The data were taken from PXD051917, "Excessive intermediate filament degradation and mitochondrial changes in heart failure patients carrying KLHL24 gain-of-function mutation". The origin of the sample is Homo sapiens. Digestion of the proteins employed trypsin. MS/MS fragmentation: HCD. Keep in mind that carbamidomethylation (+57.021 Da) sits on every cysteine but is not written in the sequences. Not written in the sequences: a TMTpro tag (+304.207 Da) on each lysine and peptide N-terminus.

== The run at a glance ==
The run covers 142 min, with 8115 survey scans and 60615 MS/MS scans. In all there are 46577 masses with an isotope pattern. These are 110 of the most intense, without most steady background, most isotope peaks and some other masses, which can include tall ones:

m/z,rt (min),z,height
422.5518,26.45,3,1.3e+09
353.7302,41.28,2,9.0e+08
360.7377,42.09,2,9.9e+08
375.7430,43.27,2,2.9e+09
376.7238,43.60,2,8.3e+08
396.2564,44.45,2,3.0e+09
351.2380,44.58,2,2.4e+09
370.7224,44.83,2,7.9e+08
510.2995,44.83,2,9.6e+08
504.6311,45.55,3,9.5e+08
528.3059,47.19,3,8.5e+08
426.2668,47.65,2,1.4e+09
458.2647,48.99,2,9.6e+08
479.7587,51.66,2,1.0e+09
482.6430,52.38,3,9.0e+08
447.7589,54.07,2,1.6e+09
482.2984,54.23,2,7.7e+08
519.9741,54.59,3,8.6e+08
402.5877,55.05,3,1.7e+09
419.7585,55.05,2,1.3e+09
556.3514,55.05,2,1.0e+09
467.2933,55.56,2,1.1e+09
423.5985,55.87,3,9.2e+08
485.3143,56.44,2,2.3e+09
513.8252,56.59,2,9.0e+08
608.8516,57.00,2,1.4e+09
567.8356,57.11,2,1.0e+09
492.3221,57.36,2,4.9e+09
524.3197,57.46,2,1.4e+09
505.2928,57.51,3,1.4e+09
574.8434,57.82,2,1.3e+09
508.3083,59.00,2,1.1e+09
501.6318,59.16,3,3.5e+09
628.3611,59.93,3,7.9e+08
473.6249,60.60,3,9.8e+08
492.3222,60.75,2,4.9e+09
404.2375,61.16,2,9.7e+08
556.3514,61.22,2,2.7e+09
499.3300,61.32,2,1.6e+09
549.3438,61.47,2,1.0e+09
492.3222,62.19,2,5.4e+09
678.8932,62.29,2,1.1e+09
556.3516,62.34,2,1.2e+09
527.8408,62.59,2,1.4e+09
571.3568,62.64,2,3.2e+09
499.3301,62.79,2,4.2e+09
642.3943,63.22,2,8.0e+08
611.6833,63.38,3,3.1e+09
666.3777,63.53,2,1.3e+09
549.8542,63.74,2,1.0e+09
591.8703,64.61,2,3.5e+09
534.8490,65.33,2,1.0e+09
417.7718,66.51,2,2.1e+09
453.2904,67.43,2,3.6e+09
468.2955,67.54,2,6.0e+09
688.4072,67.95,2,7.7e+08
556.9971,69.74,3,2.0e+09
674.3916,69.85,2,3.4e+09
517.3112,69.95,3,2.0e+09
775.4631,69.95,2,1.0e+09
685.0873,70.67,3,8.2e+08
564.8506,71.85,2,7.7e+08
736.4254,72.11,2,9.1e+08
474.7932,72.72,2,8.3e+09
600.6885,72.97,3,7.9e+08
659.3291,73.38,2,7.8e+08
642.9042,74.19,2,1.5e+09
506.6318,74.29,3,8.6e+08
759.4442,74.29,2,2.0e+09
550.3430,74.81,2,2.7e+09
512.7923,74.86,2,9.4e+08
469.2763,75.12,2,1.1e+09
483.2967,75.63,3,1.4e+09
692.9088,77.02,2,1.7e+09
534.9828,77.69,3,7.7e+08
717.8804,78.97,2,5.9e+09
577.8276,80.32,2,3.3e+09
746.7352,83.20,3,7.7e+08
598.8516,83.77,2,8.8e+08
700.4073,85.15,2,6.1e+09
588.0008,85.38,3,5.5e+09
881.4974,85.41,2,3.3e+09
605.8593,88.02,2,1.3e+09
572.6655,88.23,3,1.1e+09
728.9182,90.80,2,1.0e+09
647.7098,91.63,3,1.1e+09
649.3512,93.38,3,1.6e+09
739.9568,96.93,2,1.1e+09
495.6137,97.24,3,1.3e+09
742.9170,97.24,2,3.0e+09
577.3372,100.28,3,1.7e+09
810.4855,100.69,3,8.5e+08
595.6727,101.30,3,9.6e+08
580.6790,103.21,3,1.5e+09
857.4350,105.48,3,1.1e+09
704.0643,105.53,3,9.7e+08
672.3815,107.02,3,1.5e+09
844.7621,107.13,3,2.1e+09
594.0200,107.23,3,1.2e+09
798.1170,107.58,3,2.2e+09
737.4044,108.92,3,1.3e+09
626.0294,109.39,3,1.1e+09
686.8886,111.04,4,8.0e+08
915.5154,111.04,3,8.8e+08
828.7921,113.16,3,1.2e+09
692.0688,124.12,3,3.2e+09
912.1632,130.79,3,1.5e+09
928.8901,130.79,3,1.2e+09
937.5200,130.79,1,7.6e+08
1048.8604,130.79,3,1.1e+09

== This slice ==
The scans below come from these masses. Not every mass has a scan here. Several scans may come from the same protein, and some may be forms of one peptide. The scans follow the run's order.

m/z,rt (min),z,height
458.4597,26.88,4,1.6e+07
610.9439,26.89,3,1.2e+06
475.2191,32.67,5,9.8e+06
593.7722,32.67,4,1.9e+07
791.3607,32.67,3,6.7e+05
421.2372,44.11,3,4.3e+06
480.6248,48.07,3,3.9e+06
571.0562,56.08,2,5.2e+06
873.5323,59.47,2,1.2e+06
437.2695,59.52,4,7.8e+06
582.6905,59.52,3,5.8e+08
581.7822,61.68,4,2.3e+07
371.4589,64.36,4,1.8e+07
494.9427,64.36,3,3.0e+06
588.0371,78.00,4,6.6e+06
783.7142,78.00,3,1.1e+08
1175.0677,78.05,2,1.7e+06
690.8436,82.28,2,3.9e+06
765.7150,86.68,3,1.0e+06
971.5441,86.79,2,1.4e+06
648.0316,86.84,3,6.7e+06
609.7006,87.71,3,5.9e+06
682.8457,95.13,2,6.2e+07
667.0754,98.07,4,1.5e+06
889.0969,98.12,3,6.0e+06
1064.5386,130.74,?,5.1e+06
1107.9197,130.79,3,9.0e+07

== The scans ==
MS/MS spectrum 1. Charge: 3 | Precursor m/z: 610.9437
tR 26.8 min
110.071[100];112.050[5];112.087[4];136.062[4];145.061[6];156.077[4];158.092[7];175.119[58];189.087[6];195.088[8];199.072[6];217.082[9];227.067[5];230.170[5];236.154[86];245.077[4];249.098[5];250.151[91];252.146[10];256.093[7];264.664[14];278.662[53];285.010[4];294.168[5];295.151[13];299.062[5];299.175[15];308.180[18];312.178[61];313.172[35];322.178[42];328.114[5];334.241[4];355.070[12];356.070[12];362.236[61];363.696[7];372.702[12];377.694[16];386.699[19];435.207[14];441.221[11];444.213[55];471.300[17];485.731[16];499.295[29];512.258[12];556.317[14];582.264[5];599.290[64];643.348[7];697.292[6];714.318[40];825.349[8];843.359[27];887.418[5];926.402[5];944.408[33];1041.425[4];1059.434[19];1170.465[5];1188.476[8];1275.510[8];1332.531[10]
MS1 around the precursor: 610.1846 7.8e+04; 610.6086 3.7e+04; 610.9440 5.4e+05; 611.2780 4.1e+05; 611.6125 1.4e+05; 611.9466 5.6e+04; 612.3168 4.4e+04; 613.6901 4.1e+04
Peptide: GHGSEDTEDSAEHR, 0.99
From: Sarcoplasmic reticulum histidine-rich calcium-binding protein (HRC, P23327)
Fragment assignments:
110.071  immonium H
112.087  immonium R-NH3
145.061  internal GS
158.092  y1-NH3+
175.119  y1+
189.087  internal SE-CO
195.088  internal HG
199.072  internal SE-H2O
217.082  internal SE
227.067  internal ED-H2O
245.077  internal ED
250.151  b2++
278.662  b3++
294.168  y2-H2O+
295.151  y2-NH3+
312.178  y2+
313.172  b4-H2O++
322.178  b4++
334.241  a1+
362.236  b1+
377.694  b5-H2O++
386.699  b5++
435.207  b6-H2O++
441.221  y3+
444.213  b6++
471.300  a2+
485.731  b7-H2O++
499.295  b2+
512.258  y4+
556.317  b3+
582.264  y5-NH3+
599.290  y5+
643.348  b4+
697.292  y6-NH3+
714.318  y6+
825.349  y7-H2O+
843.359  y7+
887.418  b6+
926.402  y8-H2O+
944.408  y8+
1041.425  y9-H2O+
1059.434  y9+
1170.465  y10-H2O+
1188.476  y10+
1275.510  y11+
1332.531  y12+

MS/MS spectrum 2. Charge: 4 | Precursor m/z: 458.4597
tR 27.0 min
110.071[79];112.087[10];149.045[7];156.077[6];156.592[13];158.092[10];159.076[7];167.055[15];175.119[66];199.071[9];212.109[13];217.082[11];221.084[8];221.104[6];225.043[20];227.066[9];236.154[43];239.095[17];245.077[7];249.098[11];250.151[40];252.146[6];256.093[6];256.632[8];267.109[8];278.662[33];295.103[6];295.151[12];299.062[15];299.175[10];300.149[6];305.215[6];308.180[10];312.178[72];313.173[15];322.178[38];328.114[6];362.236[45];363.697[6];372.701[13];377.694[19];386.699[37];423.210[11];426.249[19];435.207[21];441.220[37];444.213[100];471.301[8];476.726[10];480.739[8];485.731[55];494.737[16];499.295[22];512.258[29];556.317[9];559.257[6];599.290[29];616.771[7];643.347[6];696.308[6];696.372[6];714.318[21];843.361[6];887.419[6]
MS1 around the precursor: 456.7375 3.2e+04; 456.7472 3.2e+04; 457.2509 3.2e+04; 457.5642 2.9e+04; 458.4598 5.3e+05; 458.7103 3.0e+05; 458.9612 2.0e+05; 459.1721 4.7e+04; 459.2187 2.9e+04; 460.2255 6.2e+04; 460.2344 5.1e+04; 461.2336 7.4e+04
Same neutral mass as scan 1, at another charge and at about the same time. Shared peaks include scan 1's b6++, y1+, y2+, y3+, y4+, y5+, y6+ and y7+.
Peptide: GHGSEDTEDSAEHR, 0.99
From: Sarcoplasmic reticulum histidine-rich calcium-binding protein (HRC, P23327)
Fragment assignments:
110.071  immonium H
112.087  immonium R-NH3
156.592  y2++
158.092  y1-NH3+
159.076  internal SA
175.119  y1+
199.071  internal SE-H2O
212.109  y3-H2O++
217.082  internal SE
227.066  internal ED-H2O
245.077  internal ED
249.098  internal EH-H2O
250.151  b2++
256.632  y4++
267.109  internal EH
278.662  b3++
295.151  y2-NH3+
300.149  y5++
305.215  tag ion
312.178  y2+
313.173  b4-H2O++
322.178  b4++
362.236  b1+
377.694  b5-H2O++
386.699  b5++
423.210  y3-H2O+
435.207  b6-H2O++
441.220  y3+
444.213  b6++
471.301  a2+
485.731  b7-H2O++
494.737  b7++
499.295  b2+
512.258  y4+
556.317  b3+
559.257  b8++
599.290  y5+
616.771  b9++
643.347  b4+
696.308  y6-H2O+
714.318  y6+
843.361  y7+
887.419  b6+

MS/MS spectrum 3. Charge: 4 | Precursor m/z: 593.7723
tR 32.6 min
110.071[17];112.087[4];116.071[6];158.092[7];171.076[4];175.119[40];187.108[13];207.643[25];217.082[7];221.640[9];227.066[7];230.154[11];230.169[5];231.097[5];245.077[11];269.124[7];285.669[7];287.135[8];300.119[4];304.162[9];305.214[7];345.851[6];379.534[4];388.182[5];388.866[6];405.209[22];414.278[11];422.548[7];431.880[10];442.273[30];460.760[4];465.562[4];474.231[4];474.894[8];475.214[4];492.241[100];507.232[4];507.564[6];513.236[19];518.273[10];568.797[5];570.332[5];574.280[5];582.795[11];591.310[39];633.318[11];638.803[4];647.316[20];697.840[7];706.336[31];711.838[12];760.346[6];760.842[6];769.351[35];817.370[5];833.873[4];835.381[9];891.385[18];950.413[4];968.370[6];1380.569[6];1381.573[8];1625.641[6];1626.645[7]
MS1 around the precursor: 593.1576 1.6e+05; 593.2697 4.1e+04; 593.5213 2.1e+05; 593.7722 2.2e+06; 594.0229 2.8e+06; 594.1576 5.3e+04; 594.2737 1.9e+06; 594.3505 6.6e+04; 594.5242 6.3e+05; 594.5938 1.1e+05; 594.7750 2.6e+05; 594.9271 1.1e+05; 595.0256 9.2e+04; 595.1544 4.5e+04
Peptide: HQGHRDEEEDEDVSTER, 0.99
From: Sarcoplasmic reticulum histidine-rich calcium-binding protein (HRC, P23327)
Fragment assignments:
110.071  immonium H
112.087  immonium R-NH3
158.092  y1-NH3+
175.119  y1+
187.108  internal VS
217.082  internal DE-CO
221.640  b1++
227.066  internal DE-H2O
231.097  internal TE
245.077  internal DE
285.669  b2++
287.135  y2-NH3+
304.162  y2+
305.214  tag ion
345.851  b6+++
388.182  y3-NH3+
388.866  b7+++
405.209  y3+
414.278  a1+
431.880  b8+++
442.273  b1+
460.760  b5++
474.231  y4-H2O+
474.894  b9+++
475.214  y4-NH3+
492.241  y4+
513.236  b10+++
518.273  b6++
570.332  b2+
574.280  y5-NH3+
582.795  b7++
591.310  y5+
638.803  b8-NH3++
647.316  b8++
706.336  y6+
711.838  b9++
760.346  b10-H2O++
760.842  b10-NH3++
769.351  b10++
817.370  y7-H2O+
833.873  b11++
835.381  y7+
891.385  b12++
950.413  y8+

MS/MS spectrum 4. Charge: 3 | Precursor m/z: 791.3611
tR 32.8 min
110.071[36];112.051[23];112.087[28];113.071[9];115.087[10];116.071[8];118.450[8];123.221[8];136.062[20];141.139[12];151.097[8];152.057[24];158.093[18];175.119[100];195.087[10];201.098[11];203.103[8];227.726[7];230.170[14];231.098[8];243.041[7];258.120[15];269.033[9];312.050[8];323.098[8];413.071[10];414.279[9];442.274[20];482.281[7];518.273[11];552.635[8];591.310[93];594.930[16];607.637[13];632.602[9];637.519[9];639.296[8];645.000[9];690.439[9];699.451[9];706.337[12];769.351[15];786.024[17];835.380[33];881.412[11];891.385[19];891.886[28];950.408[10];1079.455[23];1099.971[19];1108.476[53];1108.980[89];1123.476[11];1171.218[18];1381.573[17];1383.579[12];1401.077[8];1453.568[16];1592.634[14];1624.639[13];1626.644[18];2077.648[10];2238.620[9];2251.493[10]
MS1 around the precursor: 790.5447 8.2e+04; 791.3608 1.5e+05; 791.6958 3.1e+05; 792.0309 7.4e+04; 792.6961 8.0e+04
Same neutral mass as scan 3, in a different charge state and at about the same time. The peaks in common include that scan's b6++, b10++, b12++, y1+, y5+, y6+, y7+ and y8+.
Peptide: HQGHRDEEEDEDVSTER, 0.99
From: Sarcoplasmic reticulum histidine-rich calcium-binding protein (HRC, P23327)
Fragment assignments:
110.071  immonium H
112.087  immonium R-NH3
158.093  y1-NH3+
175.119  y1+
414.279  a1+
442.274  b1+
518.273  b6++
591.310  y5+
706.337  y6+
769.351  b10++
835.380  y7+
891.385  b12++
891.886  b12++ M+1
950.408  y8+
1079.455  y9+

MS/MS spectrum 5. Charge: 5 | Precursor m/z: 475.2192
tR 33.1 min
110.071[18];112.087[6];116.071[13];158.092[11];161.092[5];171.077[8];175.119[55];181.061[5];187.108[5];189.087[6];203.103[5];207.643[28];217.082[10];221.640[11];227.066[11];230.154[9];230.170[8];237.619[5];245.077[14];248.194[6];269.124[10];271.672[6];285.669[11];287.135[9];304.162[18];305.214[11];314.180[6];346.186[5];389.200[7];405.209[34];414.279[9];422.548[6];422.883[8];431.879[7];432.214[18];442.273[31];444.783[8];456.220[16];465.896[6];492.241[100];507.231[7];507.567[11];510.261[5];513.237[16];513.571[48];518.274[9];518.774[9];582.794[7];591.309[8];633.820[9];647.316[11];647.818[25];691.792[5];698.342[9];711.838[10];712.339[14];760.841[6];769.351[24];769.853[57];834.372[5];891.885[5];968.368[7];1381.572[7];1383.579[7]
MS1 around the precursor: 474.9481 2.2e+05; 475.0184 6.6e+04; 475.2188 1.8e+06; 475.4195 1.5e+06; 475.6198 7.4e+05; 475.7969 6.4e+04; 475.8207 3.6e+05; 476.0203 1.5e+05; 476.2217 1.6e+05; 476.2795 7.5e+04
The same neutral mass as scan 3, at another charge and at about the same time. Shared peaks include scan 3's b9++, b10++, b10+++, y1+, y2+, y3+, y4+ and y5+.
Peptide: HQGHRDEEEDEDVSTER, 0.99
From: Sarcoplasmic reticulum histidine-rich calcium-binding protein (HRC, P23327)
Fragment assignments:
110.071  immonium H
112.087  immonium R-NH3
158.092  y1-NH3+
161.092  internal ST-CO
171.077  internal ST-H2O
175.119  y1+
187.108  internal VS
189.087  internal ST
217.082  internal DE-CO
221.640  b1++
227.066  internal DE-H2O
237.619  y4-H2O++
245.077  internal DE
285.669  b2++
287.135  y2-NH3+
304.162  y2+
305.214  tag ion
314.180  b3++
405.209  y3+
414.279  a1+
431.879  b8+++
442.273  b1+
492.241  y4+
513.237  b10+++
518.274  b6++
518.774  b6++ M+1
582.794  b7++
591.309  y5+
647.316  b8++
711.838  b9++
712.339  b9++ M+1
760.841  b10-NH3++
769.351  b10++

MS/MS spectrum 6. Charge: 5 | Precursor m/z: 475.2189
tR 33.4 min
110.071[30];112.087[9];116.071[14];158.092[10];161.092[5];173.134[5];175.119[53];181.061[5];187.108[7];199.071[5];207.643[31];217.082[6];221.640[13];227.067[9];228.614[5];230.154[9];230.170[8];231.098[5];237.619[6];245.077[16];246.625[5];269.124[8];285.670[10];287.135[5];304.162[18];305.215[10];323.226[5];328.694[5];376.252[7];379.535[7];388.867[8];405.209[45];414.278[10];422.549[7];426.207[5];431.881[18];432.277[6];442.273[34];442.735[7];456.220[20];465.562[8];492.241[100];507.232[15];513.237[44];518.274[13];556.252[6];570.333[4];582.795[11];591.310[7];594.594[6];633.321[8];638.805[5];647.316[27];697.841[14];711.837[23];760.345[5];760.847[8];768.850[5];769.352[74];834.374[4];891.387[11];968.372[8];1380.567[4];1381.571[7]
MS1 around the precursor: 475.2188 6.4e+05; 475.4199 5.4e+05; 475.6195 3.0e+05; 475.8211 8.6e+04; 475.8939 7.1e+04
The same precursor as scan 5 and at about the same time. The peaks in common include that scan's b9++, b10++, b10+++, y1+, y2+, y3+, y4+ and y5+.
Peptide: HQGHRDEEEDEDVSTER, 0.99
From: Sarcoplasmic reticulum histidine-rich calcium-binding protein (HRC, P23327)
Fragment assignments:
110.071  immonium H
112.087  immonium R-NH3
158.092  y1-NH3+
175.119  y1+
187.108  internal VS
217.082  internal DE-CO
221.640  b1++
227.067  internal DE-H2O
231.098  internal TE
237.619  y4-H2O++
245.077  internal DE
246.625  y4++
285.670  b2++
287.135  y2-NH3+
304.162  y2+
305.215  tag ion
388.867  b7+++
405.209  y3+
414.278  a1+
431.881  b8+++
442.273  b1+
492.241  y4+
513.237  b10+++
518.274  b6++
556.252  b11+++
570.333  b2+
582.795  b7++
591.310  y5+
594.594  b12+++
638.805  b8-NH3++
647.316  b8++
711.837  b9++
760.345  b10-H2O++
760.847  b10-H2O++ M+1
769.352  b10++
891.387  b12++

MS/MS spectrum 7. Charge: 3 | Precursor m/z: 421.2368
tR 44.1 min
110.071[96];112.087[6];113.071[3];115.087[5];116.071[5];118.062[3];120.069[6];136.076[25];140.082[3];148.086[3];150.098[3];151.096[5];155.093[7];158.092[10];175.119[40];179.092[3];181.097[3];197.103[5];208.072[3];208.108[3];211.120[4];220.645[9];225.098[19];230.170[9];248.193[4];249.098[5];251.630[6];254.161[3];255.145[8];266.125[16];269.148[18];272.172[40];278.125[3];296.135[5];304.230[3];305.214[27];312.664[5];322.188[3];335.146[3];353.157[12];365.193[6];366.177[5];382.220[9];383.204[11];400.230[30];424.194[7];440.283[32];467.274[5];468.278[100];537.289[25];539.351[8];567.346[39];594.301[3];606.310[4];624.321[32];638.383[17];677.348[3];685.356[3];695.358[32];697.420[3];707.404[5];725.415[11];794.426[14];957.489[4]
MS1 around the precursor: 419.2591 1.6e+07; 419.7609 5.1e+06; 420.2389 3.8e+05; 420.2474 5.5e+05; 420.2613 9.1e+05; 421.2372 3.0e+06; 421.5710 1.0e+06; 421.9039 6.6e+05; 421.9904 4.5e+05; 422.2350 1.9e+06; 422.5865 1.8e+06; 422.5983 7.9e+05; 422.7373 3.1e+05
Peptide: YVASHQPR, 0.99
From: Sarcoplasmic reticulum histidine-rich calcium-binding protein (HRC, P23327)
Fragment assignments:
110.071  immonium H
112.087  immonium R-NH3
136.076  immonium Y
158.092  y1-NH3+
175.119  y1+
197.103  internal SH-CO
225.098  internal SH
254.161  y2-H2O+
255.145  y2-NH3+
266.125  internal HQ
269.148  y4++
272.172  y2+
278.125  internal ASH-H2O
296.135  internal ASH
305.214  tag ion
312.664  y5++
335.146  internal SHQ-H2O
353.157  internal SHQ
382.220  y3-H2O+
383.204  y3-NH3+
400.230  y3+
424.194  internal ASHQ
440.283  a1+
468.278  b1+
537.289  y4+
539.351  a2+
567.346  b2+
606.310  y5-H2O+
624.321  y5+
638.383  b3+
677.348  y6-H2O+
695.358  y6+
697.420  a4+
707.404  b4-H2O+
725.415  b4+
794.426  y7+

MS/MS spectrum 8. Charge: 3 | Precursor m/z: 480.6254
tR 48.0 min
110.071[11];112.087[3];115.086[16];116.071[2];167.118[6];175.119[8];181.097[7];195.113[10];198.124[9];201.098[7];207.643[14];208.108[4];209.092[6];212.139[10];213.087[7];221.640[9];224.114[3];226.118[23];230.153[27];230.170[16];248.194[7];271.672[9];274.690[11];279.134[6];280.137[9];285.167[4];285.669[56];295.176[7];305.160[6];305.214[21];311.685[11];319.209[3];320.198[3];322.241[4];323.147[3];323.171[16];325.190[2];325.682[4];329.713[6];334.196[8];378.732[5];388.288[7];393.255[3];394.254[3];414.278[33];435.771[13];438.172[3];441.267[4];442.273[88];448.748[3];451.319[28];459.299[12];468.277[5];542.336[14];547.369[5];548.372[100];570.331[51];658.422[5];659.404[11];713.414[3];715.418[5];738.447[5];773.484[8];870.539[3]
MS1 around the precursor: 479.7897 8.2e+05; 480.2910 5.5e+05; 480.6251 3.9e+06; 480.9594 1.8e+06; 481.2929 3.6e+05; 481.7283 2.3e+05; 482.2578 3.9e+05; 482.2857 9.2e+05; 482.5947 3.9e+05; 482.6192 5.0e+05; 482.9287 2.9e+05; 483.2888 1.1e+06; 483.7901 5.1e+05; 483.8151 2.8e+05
Peptide: HQPPQPK, 0.98
From: Polyadenylate-binding protein-interacting protein 1 (PAIP1, Q9H074) (or a close relative)
Fragment assignments:
110.071  immonium H
167.118  internal PP-CO
195.113  internal PP
198.124  internal QP-CO
221.640  b1++
226.118  internal QP
274.690  y2++
285.669  b2++
305.214  tag ion
323.171  internal QPP
325.190  b3-H2O++
325.682  b3-NH3++
334.196  b3++
378.732  y4-NH3++
414.278  a1+
435.771  y5++
442.273  b1+
451.319  y1+
542.336  a2+
548.372  y2+
570.331  b2+
658.422  y3-H2O+
659.404  y3-NH3+
773.484  y4+
870.539  y5+

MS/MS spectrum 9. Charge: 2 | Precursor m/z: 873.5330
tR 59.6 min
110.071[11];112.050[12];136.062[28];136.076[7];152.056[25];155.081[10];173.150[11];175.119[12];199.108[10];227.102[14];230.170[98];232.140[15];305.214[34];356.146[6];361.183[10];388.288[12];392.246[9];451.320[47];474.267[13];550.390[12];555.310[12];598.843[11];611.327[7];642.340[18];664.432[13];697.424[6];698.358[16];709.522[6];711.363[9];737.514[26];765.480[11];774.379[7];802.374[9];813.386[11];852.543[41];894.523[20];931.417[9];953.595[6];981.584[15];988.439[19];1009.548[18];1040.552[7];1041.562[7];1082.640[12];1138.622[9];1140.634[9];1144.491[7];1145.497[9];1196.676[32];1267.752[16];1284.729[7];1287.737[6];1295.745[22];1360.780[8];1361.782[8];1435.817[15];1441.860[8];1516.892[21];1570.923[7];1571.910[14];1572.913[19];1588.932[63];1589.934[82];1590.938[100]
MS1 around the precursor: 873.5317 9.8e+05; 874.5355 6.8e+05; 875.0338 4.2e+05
Peptide: KDETNVK, 0.99
From: Heterogeneous nuclear ribonucleoproteins C1/C2 (HNRNPC, P07910)
Fragment assignments:
305.214  tag ion
451.320  y1+
550.390  y2+
598.843  b5++
664.432  y3+
709.522  a1+
737.514  b1+
765.480  y4+
852.543  b2+
894.523  y5+
953.595  a3+
981.584  b3+
1009.548  y6+
1082.640  b4+
1196.676  b5+
1267.752  a6+
1295.745  b6+

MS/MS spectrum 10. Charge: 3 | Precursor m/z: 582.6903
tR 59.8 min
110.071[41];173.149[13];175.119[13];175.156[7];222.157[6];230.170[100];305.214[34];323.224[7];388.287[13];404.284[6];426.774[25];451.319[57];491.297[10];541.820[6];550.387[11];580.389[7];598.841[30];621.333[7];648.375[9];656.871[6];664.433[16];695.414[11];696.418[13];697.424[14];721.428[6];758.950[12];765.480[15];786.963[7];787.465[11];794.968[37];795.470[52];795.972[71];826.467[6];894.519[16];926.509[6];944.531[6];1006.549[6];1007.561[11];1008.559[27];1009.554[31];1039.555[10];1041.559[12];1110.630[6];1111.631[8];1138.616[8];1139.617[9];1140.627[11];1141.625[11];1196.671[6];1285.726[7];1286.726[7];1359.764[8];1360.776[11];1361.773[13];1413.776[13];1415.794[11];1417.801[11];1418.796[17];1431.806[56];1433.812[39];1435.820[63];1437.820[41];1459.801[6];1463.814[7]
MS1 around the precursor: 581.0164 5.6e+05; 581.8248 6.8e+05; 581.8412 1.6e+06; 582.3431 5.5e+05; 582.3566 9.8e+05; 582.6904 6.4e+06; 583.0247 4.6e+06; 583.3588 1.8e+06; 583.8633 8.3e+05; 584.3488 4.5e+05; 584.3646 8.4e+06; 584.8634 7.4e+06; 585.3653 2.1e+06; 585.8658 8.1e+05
The same neutral mass as scan 9, in a different charge state and at about the same time. Shared peaks include that scan's b5+, b5++, y1+, y2+, y3+, y4+, y5+ and y6+.
Peptide: KDETNVK, 0.99
From: Heterogeneous nuclear ribonucleoproteins C1/C2 (HNRNPC, P07910)
Fragment assignments:
305.214  tag ion
426.774  b2++
451.319  y1+
491.297  b3++
541.820  b4++
550.387  y2+
598.841  b5++
648.375  b6++
664.433  y3+
765.480  y4+
894.519  y5+
1009.554  y6+
1196.671  b5+

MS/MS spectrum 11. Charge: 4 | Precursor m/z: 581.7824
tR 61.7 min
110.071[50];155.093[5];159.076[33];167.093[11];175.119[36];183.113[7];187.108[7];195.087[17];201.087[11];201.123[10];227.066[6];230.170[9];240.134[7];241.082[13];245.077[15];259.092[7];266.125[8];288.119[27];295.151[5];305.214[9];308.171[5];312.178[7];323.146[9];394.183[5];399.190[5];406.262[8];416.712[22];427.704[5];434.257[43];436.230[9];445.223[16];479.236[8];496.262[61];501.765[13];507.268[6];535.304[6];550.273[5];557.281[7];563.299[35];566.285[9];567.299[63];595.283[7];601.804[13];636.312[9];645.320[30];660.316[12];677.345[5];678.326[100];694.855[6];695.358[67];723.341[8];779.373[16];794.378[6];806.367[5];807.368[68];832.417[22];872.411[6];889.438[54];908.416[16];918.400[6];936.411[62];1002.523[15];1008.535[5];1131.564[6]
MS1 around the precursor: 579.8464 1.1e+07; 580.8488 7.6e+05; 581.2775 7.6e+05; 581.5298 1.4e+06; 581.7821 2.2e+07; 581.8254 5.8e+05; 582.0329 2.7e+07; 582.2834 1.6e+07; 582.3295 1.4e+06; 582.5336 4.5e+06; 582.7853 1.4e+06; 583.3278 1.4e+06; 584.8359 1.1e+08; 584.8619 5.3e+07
Peptide: EEDEEVSAELGHQAPSHR, 0.99
From: Sarcoplasmic reticulum histidine-rich calcium-binding protein (HRC, P23327)
Fragment assignments:
110.071  immonium H
159.076  internal SA
167.093  internal GH-CO
175.119  y1+
187.108  internal VS
195.087  internal GH
201.087  internal AE
227.066  internal ED-H2O
241.082  internal EE-H2O
245.077  internal ED
259.092  internal EE
266.125  internal HQ
288.119  internal SAE
295.151  y2-NH3+
305.214  tag ion
308.171  internal LGH
312.178  y2+
323.146  internal GHQ
394.183  internal GHQA
406.262  a1+
416.712  y7++
434.257  b1+
436.230  internal LGHQ
445.223  y8++
479.236  y4-NH3+
496.262  y4+
501.765  y9++
535.304  a2+
550.273  y5-NH3+
557.281  y10-H2O++
563.299  b2+
566.285  y10++
567.299  y5+
601.804  y11++
636.312  y12-H2O++
645.320  y12++
660.316  b3-H2O+
677.345  y6-H2O+
678.326  b3+
694.855  y13++
695.358  y6+
779.373  a4+
807.368  b4+
832.417  y7+
872.411  y8-NH3+
889.438  y8+
908.416  a5+
918.400  b5-H2O+
936.411  b5+
1002.523  y9+
1131.564  y10+

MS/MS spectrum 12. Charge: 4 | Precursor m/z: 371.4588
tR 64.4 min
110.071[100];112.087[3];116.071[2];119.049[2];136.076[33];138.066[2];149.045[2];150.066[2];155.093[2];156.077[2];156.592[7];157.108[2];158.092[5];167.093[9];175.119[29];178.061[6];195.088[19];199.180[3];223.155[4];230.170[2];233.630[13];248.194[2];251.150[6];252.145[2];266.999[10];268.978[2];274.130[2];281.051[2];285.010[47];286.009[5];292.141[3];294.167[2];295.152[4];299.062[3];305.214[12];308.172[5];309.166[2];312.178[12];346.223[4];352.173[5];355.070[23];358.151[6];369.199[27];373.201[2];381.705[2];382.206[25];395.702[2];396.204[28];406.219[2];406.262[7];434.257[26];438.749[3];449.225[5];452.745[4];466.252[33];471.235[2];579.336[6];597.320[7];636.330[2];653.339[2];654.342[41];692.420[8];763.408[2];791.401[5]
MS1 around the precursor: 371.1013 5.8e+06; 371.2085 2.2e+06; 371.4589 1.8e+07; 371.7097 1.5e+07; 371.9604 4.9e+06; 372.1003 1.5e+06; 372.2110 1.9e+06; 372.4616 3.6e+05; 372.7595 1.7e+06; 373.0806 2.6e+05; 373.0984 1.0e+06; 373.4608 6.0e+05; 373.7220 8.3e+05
Peptide: EYGHLLPGHR, 0.99
From: Sarcoplasmic reticulum histidine-rich calcium-binding protein (HRC, P23327)
Fragment assignments:
110.071  immonium H
112.087  immonium R-NH3
136.076  immonium Y
156.592  y2++
157.108  y1-H2O+
158.092  y1-NH3+
167.093  internal GH-CO
175.119  y1+
195.088  internal GH
223.155  internal HL-CO
233.630  y4++
251.150  internal HL
292.141  internal PGH
294.167  y2-H2O+
295.152  y2-NH3+
305.214  tag ion
308.172  internal GHL
312.178  y2+
352.173  y3-NH3+
358.151  internal YGH
369.199  y3+
396.204  b4++
406.262  a1+
434.257  b1+
449.225  y4-NH3+
452.745  b5++
466.252  y4+
471.235  internal YGHL
579.336  y5+
597.320  b2+
636.330  b3-H2O+
654.342  b3+
692.420  y6+
763.408  a4+
791.401  b4+

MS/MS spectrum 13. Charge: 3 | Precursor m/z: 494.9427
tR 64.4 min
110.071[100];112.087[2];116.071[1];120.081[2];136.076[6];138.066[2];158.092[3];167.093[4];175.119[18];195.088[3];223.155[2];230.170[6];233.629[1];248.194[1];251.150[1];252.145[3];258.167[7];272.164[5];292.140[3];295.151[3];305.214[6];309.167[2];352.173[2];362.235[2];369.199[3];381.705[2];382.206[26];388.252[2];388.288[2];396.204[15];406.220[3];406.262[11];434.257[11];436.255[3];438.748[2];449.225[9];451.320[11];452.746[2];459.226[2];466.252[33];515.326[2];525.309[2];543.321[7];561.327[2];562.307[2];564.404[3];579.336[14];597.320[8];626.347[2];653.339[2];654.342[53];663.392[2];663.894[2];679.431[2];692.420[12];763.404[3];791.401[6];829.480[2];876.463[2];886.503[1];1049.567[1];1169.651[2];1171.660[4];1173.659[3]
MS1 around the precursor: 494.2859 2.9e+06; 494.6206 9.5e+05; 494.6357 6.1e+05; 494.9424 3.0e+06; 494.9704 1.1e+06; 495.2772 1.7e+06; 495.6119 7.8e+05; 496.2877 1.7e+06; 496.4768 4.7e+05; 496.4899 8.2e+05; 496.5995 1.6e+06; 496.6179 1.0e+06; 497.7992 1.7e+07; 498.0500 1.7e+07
The same neutral mass as scan 12, at another charge and at about the same time. Recurring here: that scan's b4++, b5++, y1+, y3+, y4+, y4++, y5+ and y6+.
Peptide: EYGHLLPGHR, 0.99
From: Sarcoplasmic reticulum histidine-rich calcium-binding protein (HRC, P23327)
Fragment assignments:
110.071  immonium H
112.087  immonium R-NH3
136.076  immonium Y
158.092  y1-NH3+
167.093  internal GH-CO
175.119  y1+
195.088  internal GH
223.155  internal HL-CO
233.629  y4++
251.150  internal HL
292.140  internal PGH
295.151  y2-NH3+
305.214  tag ion
352.173  y3-NH3+
369.199  y3+
396.204  b4++
406.262  a1+
434.257  b1+
449.225  y4-NH3+
452.746  b5++
466.252  y4+
562.307  y5-NH3+
579.336  y5+
597.320  b2+
626.347  a3+
654.342  b3+
692.420  y6+
763.404  a4+
791.401  b4+
829.480  y7+
886.503  y8+
1049.567  y9+

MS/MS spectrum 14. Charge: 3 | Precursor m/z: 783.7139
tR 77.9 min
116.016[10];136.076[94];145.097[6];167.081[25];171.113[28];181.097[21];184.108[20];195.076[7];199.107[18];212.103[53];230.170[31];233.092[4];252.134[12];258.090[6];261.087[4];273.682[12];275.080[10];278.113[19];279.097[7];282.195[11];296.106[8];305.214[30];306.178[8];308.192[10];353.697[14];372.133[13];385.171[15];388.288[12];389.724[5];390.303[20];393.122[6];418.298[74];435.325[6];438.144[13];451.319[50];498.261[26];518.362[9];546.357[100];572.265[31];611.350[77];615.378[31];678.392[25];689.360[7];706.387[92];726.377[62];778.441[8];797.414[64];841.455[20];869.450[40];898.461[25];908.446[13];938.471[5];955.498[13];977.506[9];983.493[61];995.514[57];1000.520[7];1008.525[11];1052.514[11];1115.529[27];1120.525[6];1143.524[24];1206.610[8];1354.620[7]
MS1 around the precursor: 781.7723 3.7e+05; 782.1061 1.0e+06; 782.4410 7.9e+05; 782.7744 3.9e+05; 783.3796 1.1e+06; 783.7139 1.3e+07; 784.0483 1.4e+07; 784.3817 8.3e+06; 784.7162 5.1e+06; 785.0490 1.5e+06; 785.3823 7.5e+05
Peptide: LQCYNCPNPTADCK, 0.99
From: CD59 glycoprotein (CD59, P13987)
Fragment assignments:
136.076  immonium Y
171.113  internal PT-CO
181.097  internal PT-H2O
184.108  internal PN-CO
199.107  internal PT
212.103  internal PN
258.090  internal CP
275.080  internal NC
278.113  internal YN
305.214  tag ion
306.178  y2++
372.133  internal NCP
385.171  internal PTAD
390.303  a1+
418.298  b1+
438.144  internal CYN
451.319  y1+
498.261  y6++
518.362  a2+
546.357  b2+
611.350  y2+
678.392  a3+
689.360  b3-NH3+
706.387  b3+
726.377  y3+
797.414  y4+
841.455  a4+
869.450  b4+
898.461  y5+
955.498  a5+
977.506  y6-H2O+
983.493  b5+
995.514  y6+
1115.529  a6+
1143.524  b6+
1206.610  y8+
1354.620  b8+

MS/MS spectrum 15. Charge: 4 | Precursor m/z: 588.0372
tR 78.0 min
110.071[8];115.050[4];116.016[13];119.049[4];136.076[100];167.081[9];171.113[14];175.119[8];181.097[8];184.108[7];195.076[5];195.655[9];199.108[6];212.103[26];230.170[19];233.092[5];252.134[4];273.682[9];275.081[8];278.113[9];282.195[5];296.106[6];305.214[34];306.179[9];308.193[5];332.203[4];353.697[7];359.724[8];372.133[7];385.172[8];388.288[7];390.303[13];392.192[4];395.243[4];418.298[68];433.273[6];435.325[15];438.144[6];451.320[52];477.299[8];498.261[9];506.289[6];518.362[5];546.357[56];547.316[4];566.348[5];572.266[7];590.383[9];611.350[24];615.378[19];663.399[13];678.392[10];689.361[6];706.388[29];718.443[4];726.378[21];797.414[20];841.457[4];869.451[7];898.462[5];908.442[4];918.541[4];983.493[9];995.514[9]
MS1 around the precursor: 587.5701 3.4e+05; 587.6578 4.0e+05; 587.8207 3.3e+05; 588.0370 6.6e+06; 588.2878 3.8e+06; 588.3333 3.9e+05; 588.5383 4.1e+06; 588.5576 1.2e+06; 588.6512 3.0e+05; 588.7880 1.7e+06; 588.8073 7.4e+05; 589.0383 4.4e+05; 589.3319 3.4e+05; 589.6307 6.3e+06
Same neutral mass as scan 14, at another charge and at about the same time. Recurring here: scan 14's y1+, y2+, y2++, y3+, y4+, y5+, y6+ and y6++.
Peptide: LQCYNCPNPTADCK, 0.99
From: CD59 glycoprotein (CD59, P13987)
Fragment assignments:
136.076  immonium Y
171.113  internal PT-CO
181.097  internal PT-H2O
184.108  internal PN-CO
199.108  internal PT
212.103  internal PN
275.081  internal NC
278.113  internal YN
305.214  tag ion
306.179  y2++
372.133  internal NCP
385.172  internal PTAD
390.303  a1+
418.298  b1+
438.144  internal CYN
451.320  y1+
498.261  y6++
518.362  a2+
546.357  b2+
611.350  y2+
678.392  a3+
689.361  b3-NH3+
706.388  b3+
726.378  y3+
797.414  y4+
841.457  a4+
869.451  b4+
898.462  y5+
983.493  b5+
995.514  y6+

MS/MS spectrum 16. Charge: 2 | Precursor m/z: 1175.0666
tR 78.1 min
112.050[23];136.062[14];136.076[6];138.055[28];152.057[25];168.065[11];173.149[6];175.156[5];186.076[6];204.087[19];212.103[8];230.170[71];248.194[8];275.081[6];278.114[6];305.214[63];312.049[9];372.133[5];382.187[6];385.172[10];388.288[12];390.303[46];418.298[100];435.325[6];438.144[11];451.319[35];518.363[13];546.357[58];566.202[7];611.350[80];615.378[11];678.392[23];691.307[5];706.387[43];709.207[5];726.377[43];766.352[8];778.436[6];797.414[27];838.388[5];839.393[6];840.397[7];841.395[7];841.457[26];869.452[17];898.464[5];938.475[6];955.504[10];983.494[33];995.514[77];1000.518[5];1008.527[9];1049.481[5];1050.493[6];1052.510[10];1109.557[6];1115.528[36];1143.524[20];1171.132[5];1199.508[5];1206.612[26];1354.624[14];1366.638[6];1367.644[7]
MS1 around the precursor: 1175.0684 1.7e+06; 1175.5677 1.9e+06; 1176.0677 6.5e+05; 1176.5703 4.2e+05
The same neutral mass as scan 15, at another charge and at about the same time. Shared peaks include that scan's b4+, b5+, y1+, y2+, y3+, y4+, y5+ and y6+.
Peptide: LQCYNCPNPTADCK, 0.99
From: CD59 glycoprotein (CD59, P13987)
Fragment assignments:
136.076  immonium Y
212.103  internal PN
275.081  internal NC
278.114  internal YN
305.214  tag ion
372.133  internal NCP
385.172  internal PTAD
390.303  a1+
418.298  b1+
438.144  internal CYN
451.319  y1+
518.363  a2+
546.357  b2+
566.202  internal QCYN
611.350  y2+
678.392  a3+
706.387  b3+
726.377  y3+
797.414  y4+
841.457  a4+
869.452  b4+
898.464  y5+
955.504  a5+
983.494  b5+
995.514  y6+
1109.557  y7+
1115.528  a6+
1143.524  b6+
1206.612  y8+
1354.624  b8+
1366.638  y9+
1367.644  y9+ M+1

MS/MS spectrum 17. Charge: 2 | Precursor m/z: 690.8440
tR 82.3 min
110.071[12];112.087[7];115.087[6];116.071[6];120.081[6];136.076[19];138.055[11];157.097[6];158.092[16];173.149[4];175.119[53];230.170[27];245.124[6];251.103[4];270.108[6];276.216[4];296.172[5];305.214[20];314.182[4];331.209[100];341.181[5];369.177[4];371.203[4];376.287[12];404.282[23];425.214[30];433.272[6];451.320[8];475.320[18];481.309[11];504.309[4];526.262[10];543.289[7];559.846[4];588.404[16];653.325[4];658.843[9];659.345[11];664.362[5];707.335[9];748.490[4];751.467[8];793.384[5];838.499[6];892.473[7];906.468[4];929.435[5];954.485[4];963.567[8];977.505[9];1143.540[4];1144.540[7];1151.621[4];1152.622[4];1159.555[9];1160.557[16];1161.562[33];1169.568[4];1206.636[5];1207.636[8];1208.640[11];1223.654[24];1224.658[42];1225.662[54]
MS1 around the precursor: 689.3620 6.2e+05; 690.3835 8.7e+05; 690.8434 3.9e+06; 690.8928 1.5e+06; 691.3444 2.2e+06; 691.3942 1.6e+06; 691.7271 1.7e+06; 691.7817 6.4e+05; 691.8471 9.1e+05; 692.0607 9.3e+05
Peptide: M[+15.9949]FEIDYSR, 0.98
From: Beta-galactosidase (GLB1, P16278)
Fragment assignments:
112.087  immonium R-NH3
120.081  immonium F
136.076  immonium Y
158.092  y1-NH3+
175.119  y1+
245.124  y2-NH3+
305.214  tag ion
425.214  y3+
653.325  y5+
658.843  prec-CH4SO++
659.345  prec-CH4SO++ M+1
664.362  b3-CH4SO+
892.473  b5-CH4SO+
929.435  y7+
Probably mixed in: VAIYSPDGVR/2 at m/z 690.89, with y3+ 331.209, b2+ 475.320, y5+ 543.289, b3+ 588.404, b4+ 751.467, y7+ 793.384, b5+ 838.499, y8+ 906.468, y9+ 977.505

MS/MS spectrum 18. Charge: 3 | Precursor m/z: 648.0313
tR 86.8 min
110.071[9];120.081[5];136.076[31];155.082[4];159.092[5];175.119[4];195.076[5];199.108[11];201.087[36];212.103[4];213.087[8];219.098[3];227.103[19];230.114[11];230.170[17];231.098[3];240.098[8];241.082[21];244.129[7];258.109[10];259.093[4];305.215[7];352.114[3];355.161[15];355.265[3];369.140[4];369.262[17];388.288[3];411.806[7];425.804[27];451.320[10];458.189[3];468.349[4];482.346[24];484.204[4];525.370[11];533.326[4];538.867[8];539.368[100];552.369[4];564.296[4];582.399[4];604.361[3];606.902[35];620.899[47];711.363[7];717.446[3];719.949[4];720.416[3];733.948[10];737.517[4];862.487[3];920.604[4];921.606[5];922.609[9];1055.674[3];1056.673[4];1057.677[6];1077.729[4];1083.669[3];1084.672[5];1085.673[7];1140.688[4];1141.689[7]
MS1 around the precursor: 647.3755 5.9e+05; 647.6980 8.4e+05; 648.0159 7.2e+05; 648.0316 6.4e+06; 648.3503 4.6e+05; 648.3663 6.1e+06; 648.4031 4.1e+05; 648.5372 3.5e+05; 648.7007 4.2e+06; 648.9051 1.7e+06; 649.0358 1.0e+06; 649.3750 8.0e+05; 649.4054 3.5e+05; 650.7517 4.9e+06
Peptide: KILNYPEQEEA, 0.99
From: E3 ubiquitin-protein ligase MARCHF5 (MARCHF5, Q9NX47)
Fragment assignments:
136.076  immonium Y
199.108  internal PE-CO
201.087  y2-H2O+
219.098  y2+
227.103  internal PE
230.114  internal EQ-CO
231.098  internal EE-CO
240.098  internal EQ-H2O
241.082  internal EE-H2O
258.109  internal EQ
259.093  internal EE
305.215  tag ion
355.161  internal PEQ
369.262  b1++
425.804  b2++
458.189  y4-H2O+
482.346  b3++
484.204  internal PEQE
539.368  b4++
620.899  b5++
733.948  b7++
737.517  b1+
1077.729  b4+

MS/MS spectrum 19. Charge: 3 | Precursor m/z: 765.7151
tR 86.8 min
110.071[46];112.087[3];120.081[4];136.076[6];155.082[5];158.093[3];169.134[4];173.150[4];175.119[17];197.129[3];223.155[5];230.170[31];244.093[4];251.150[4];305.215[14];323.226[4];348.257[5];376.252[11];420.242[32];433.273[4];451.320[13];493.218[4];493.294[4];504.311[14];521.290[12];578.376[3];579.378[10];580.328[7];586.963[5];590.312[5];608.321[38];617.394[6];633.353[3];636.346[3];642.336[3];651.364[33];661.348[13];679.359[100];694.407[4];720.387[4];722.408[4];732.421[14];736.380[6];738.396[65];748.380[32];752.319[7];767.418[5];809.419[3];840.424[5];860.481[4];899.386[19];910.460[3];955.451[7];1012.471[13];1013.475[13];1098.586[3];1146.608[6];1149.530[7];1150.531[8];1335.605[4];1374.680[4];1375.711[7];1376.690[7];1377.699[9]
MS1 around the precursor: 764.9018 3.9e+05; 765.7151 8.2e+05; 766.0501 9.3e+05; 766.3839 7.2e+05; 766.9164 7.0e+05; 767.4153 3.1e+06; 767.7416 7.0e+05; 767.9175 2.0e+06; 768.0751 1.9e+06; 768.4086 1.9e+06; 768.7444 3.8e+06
Peptide: AQLDQTGQHLFCVCGTR, 0.99
From: Transducin beta-like protein 3 (TBL3, Q12788)
Fragment assignments:
110.071  immonium H
112.087  immonium R-NH3
120.081  immonium F
158.093  y1-NH3+
175.119  y1+
305.215  tag ion
348.257  a1+
376.252  b1+
493.218  y4+
504.311  b2+
617.394  b3+
642.336  b9++
732.421  b4+
752.319  y6+
860.481  b5+
899.386  y7+
1012.471  y8+
1013.475  y8+ M+1
1146.608  b8+
1149.530  y9+
1150.531  y9+ M+1

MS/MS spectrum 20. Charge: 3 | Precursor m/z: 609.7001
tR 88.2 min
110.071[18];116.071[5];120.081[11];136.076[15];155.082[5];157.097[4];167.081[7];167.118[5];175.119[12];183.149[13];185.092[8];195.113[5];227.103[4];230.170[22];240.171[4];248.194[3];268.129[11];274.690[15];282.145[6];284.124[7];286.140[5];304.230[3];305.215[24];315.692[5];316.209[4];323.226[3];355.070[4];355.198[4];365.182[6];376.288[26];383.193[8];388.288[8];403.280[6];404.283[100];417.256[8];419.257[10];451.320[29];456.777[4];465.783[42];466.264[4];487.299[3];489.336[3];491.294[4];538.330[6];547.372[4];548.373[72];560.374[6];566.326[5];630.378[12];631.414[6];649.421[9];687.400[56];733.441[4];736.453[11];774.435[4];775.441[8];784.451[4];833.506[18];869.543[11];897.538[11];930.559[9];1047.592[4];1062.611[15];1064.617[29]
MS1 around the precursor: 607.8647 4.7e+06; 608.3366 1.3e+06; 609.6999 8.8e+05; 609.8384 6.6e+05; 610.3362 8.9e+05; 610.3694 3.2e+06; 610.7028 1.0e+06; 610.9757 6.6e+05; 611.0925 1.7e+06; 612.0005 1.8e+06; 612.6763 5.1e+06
Peptide: VPEGPIPPSTPK, 0.99
From: Beta-galactosidase (GLB1, P16278)
Fragment assignments:
155.082  internal GP
157.097  internal PS-CO
167.081  internal PS-H2O
167.118  internal PP-CO
185.092  internal PS
195.113  internal PP
227.103  internal PE
268.129  internal PST-H2O
274.690  y2++
282.145  internal PPS
284.124  internal PEG
286.140  internal PST
305.215  tag ion
316.209  y3-H2O++
376.288  a1+
383.193  internal PPST
404.283  b1+
417.256  y5++
451.320  y1+
456.777  y6-H2O++
465.783  y6++
548.373  y2+
630.378  b3+
631.414  y3-H2O+
649.421  y3+
687.400  b4+
736.453  y4+
784.451  b5+
833.506  y5+
869.543  a6+
897.538  b6+
930.559  y6+

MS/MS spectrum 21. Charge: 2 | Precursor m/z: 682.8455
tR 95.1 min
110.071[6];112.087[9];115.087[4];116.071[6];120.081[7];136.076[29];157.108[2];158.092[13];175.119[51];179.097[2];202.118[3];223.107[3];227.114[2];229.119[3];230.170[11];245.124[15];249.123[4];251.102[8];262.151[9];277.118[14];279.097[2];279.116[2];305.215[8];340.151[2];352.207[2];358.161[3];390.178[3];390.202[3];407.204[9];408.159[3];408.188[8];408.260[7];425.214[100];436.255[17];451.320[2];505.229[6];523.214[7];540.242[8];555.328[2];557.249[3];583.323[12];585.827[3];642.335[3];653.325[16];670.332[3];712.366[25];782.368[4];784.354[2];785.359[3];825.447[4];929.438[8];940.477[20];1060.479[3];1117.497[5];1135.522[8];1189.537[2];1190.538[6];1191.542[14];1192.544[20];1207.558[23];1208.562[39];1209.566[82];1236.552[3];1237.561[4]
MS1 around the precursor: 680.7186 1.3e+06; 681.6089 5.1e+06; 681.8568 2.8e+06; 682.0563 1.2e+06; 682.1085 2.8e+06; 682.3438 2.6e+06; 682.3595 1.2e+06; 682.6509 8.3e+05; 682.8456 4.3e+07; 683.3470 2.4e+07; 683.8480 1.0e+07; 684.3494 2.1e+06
Against scan 17, the neutral mass is about 16.00 Da lighter. The peaks in common include that scan's y1+, y3+, y5+ and y7+.
Peptide: MFEIDYSR, 0.99
From: Beta-galactosidase (GLB1, P16278)
Fragment assignments:
112.087  immonium R-NH3
120.081  immonium F
136.076  immonium Y
157.108  y1-H2O+
158.092  y1-NH3+
175.119  y1+
223.107  internal YS-CO
229.119  internal ID
245.124  y2-NH3+
249.123  internal FE-CO
251.102  internal YS
262.151  y2+
277.118  internal FE
279.097  internal DY
305.215  tag ion
340.151  internal EID-H2O
358.161  internal EID
390.202  internal FEI
407.204  y3-H2O+
408.188  y3-NH3+
408.260  a1+
425.214  y3+
436.255  b1+
505.229  internal FEID
523.214  y4-NH3+
540.242  y4+
555.328  a2+
583.323  b2+
653.325  y5+
712.366  b3+
782.368  y6+
825.447  b4+
929.438  y7+
940.477  b5+

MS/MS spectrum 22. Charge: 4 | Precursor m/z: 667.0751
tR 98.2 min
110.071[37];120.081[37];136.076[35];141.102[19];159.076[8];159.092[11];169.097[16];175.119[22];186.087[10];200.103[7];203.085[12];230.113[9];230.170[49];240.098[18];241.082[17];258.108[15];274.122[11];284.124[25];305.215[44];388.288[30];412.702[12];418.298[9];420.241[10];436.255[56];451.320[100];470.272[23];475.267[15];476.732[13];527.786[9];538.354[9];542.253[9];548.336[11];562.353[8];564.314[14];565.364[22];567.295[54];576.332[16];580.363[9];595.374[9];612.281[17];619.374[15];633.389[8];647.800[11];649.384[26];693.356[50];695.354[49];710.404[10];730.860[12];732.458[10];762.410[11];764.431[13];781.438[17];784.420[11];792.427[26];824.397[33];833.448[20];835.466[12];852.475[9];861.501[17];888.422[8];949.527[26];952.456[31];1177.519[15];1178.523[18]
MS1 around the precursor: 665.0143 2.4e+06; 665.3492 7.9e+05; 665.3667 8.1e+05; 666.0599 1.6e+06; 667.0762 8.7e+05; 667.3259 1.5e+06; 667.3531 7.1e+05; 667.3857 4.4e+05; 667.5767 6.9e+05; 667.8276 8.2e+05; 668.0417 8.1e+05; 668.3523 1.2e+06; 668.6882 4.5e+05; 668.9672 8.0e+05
Peptide: MMQEQMTGAAMAMPADTNK, 0.99
From: ER membrane protein complex subunit 3 (EMC3, Q9P0I2)
Fragment assignments:
200.103  internal GAA
230.113  internal TGA
274.122  internal AAM
284.124  internal PAD
305.215  tag ion
436.255  b1+
451.320  y1+
475.267  y6++
548.336  y2-NH3+
565.364  y2+
567.295  b2+
649.384  y3-NH3+
695.354  b3+
781.438  y4+
824.397  b4+
852.475  y5+
949.527  y6+
952.456  b5+

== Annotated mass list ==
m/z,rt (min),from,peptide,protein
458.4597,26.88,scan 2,GHGSEDTEDSAEHR,HRC
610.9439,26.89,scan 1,GHGSEDTEDSAEHR,HRC
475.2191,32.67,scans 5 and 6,HQGHRDEEEDEDVSTER,HRC
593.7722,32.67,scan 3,HQGHRDEEEDEDVSTER,HRC
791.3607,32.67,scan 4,HQGHRDEEEDEDVSTER,HRC
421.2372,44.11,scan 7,YVASHQPR,HRC
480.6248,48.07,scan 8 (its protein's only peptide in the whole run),HQPPQPK,PAIP1 (or a close relative) (rests on one peptide)
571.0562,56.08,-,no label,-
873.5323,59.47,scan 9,KDETNVK,HNRNPC
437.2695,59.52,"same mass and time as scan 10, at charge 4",KDETNVK,HNRNPC
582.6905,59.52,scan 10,KDETNVK,HNRNPC
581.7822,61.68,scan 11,EEDEEVSAELGHQAPSHR,HRC
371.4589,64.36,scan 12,EYGHLLPGHR,HRC
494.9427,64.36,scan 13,EYGHLLPGHR,HRC
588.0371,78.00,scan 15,LQCYNCPNPTADCK,CD59
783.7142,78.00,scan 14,LQCYNCPNPTADCK,CD59
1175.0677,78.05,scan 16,LQCYNCPNPTADCK,CD59
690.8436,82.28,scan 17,M[+15.9949]FEIDYSR,GLB1
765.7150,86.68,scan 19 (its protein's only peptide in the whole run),AQLDQTGQHLFCVCGTR,TBL3 (rests on one peptide)
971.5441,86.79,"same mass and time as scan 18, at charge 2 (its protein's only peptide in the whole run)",KILNYPEQEEA,MARCHF5 (rests on one peptide)
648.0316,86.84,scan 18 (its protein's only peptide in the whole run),KILNYPEQEEA,MARCHF5 (rests on one peptide)
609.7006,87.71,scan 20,VPEGPIPPSTPK,GLB1
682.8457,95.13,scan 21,MFEIDYSR,GLB1
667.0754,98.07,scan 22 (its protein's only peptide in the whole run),MMQEQMTGAAMAMPADTNK,EMC3 (rests on one peptide)
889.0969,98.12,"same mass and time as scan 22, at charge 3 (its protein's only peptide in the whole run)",MMQEQMTGAAMAMPADTNK,EMC3 (rests on one peptide)
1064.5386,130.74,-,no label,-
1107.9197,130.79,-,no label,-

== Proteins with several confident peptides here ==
- Scans 1, 2, 3, 4, 5, 6, 7, 11, 12 and 13: 5 peptides of Sarcoplasmic reticulum histidine-rich calcium-binding protein (HRC, P23327). These scans cover residues 98-107, 136-149, 345-361, 390-397 and 425-442 of its 699 residues.
- Scans 17, 20 and 21: 2 peptides of Beta-galactosidase (GLB1, P16278). These scans cover residues 31-38 and 360-371 of its 677 residues.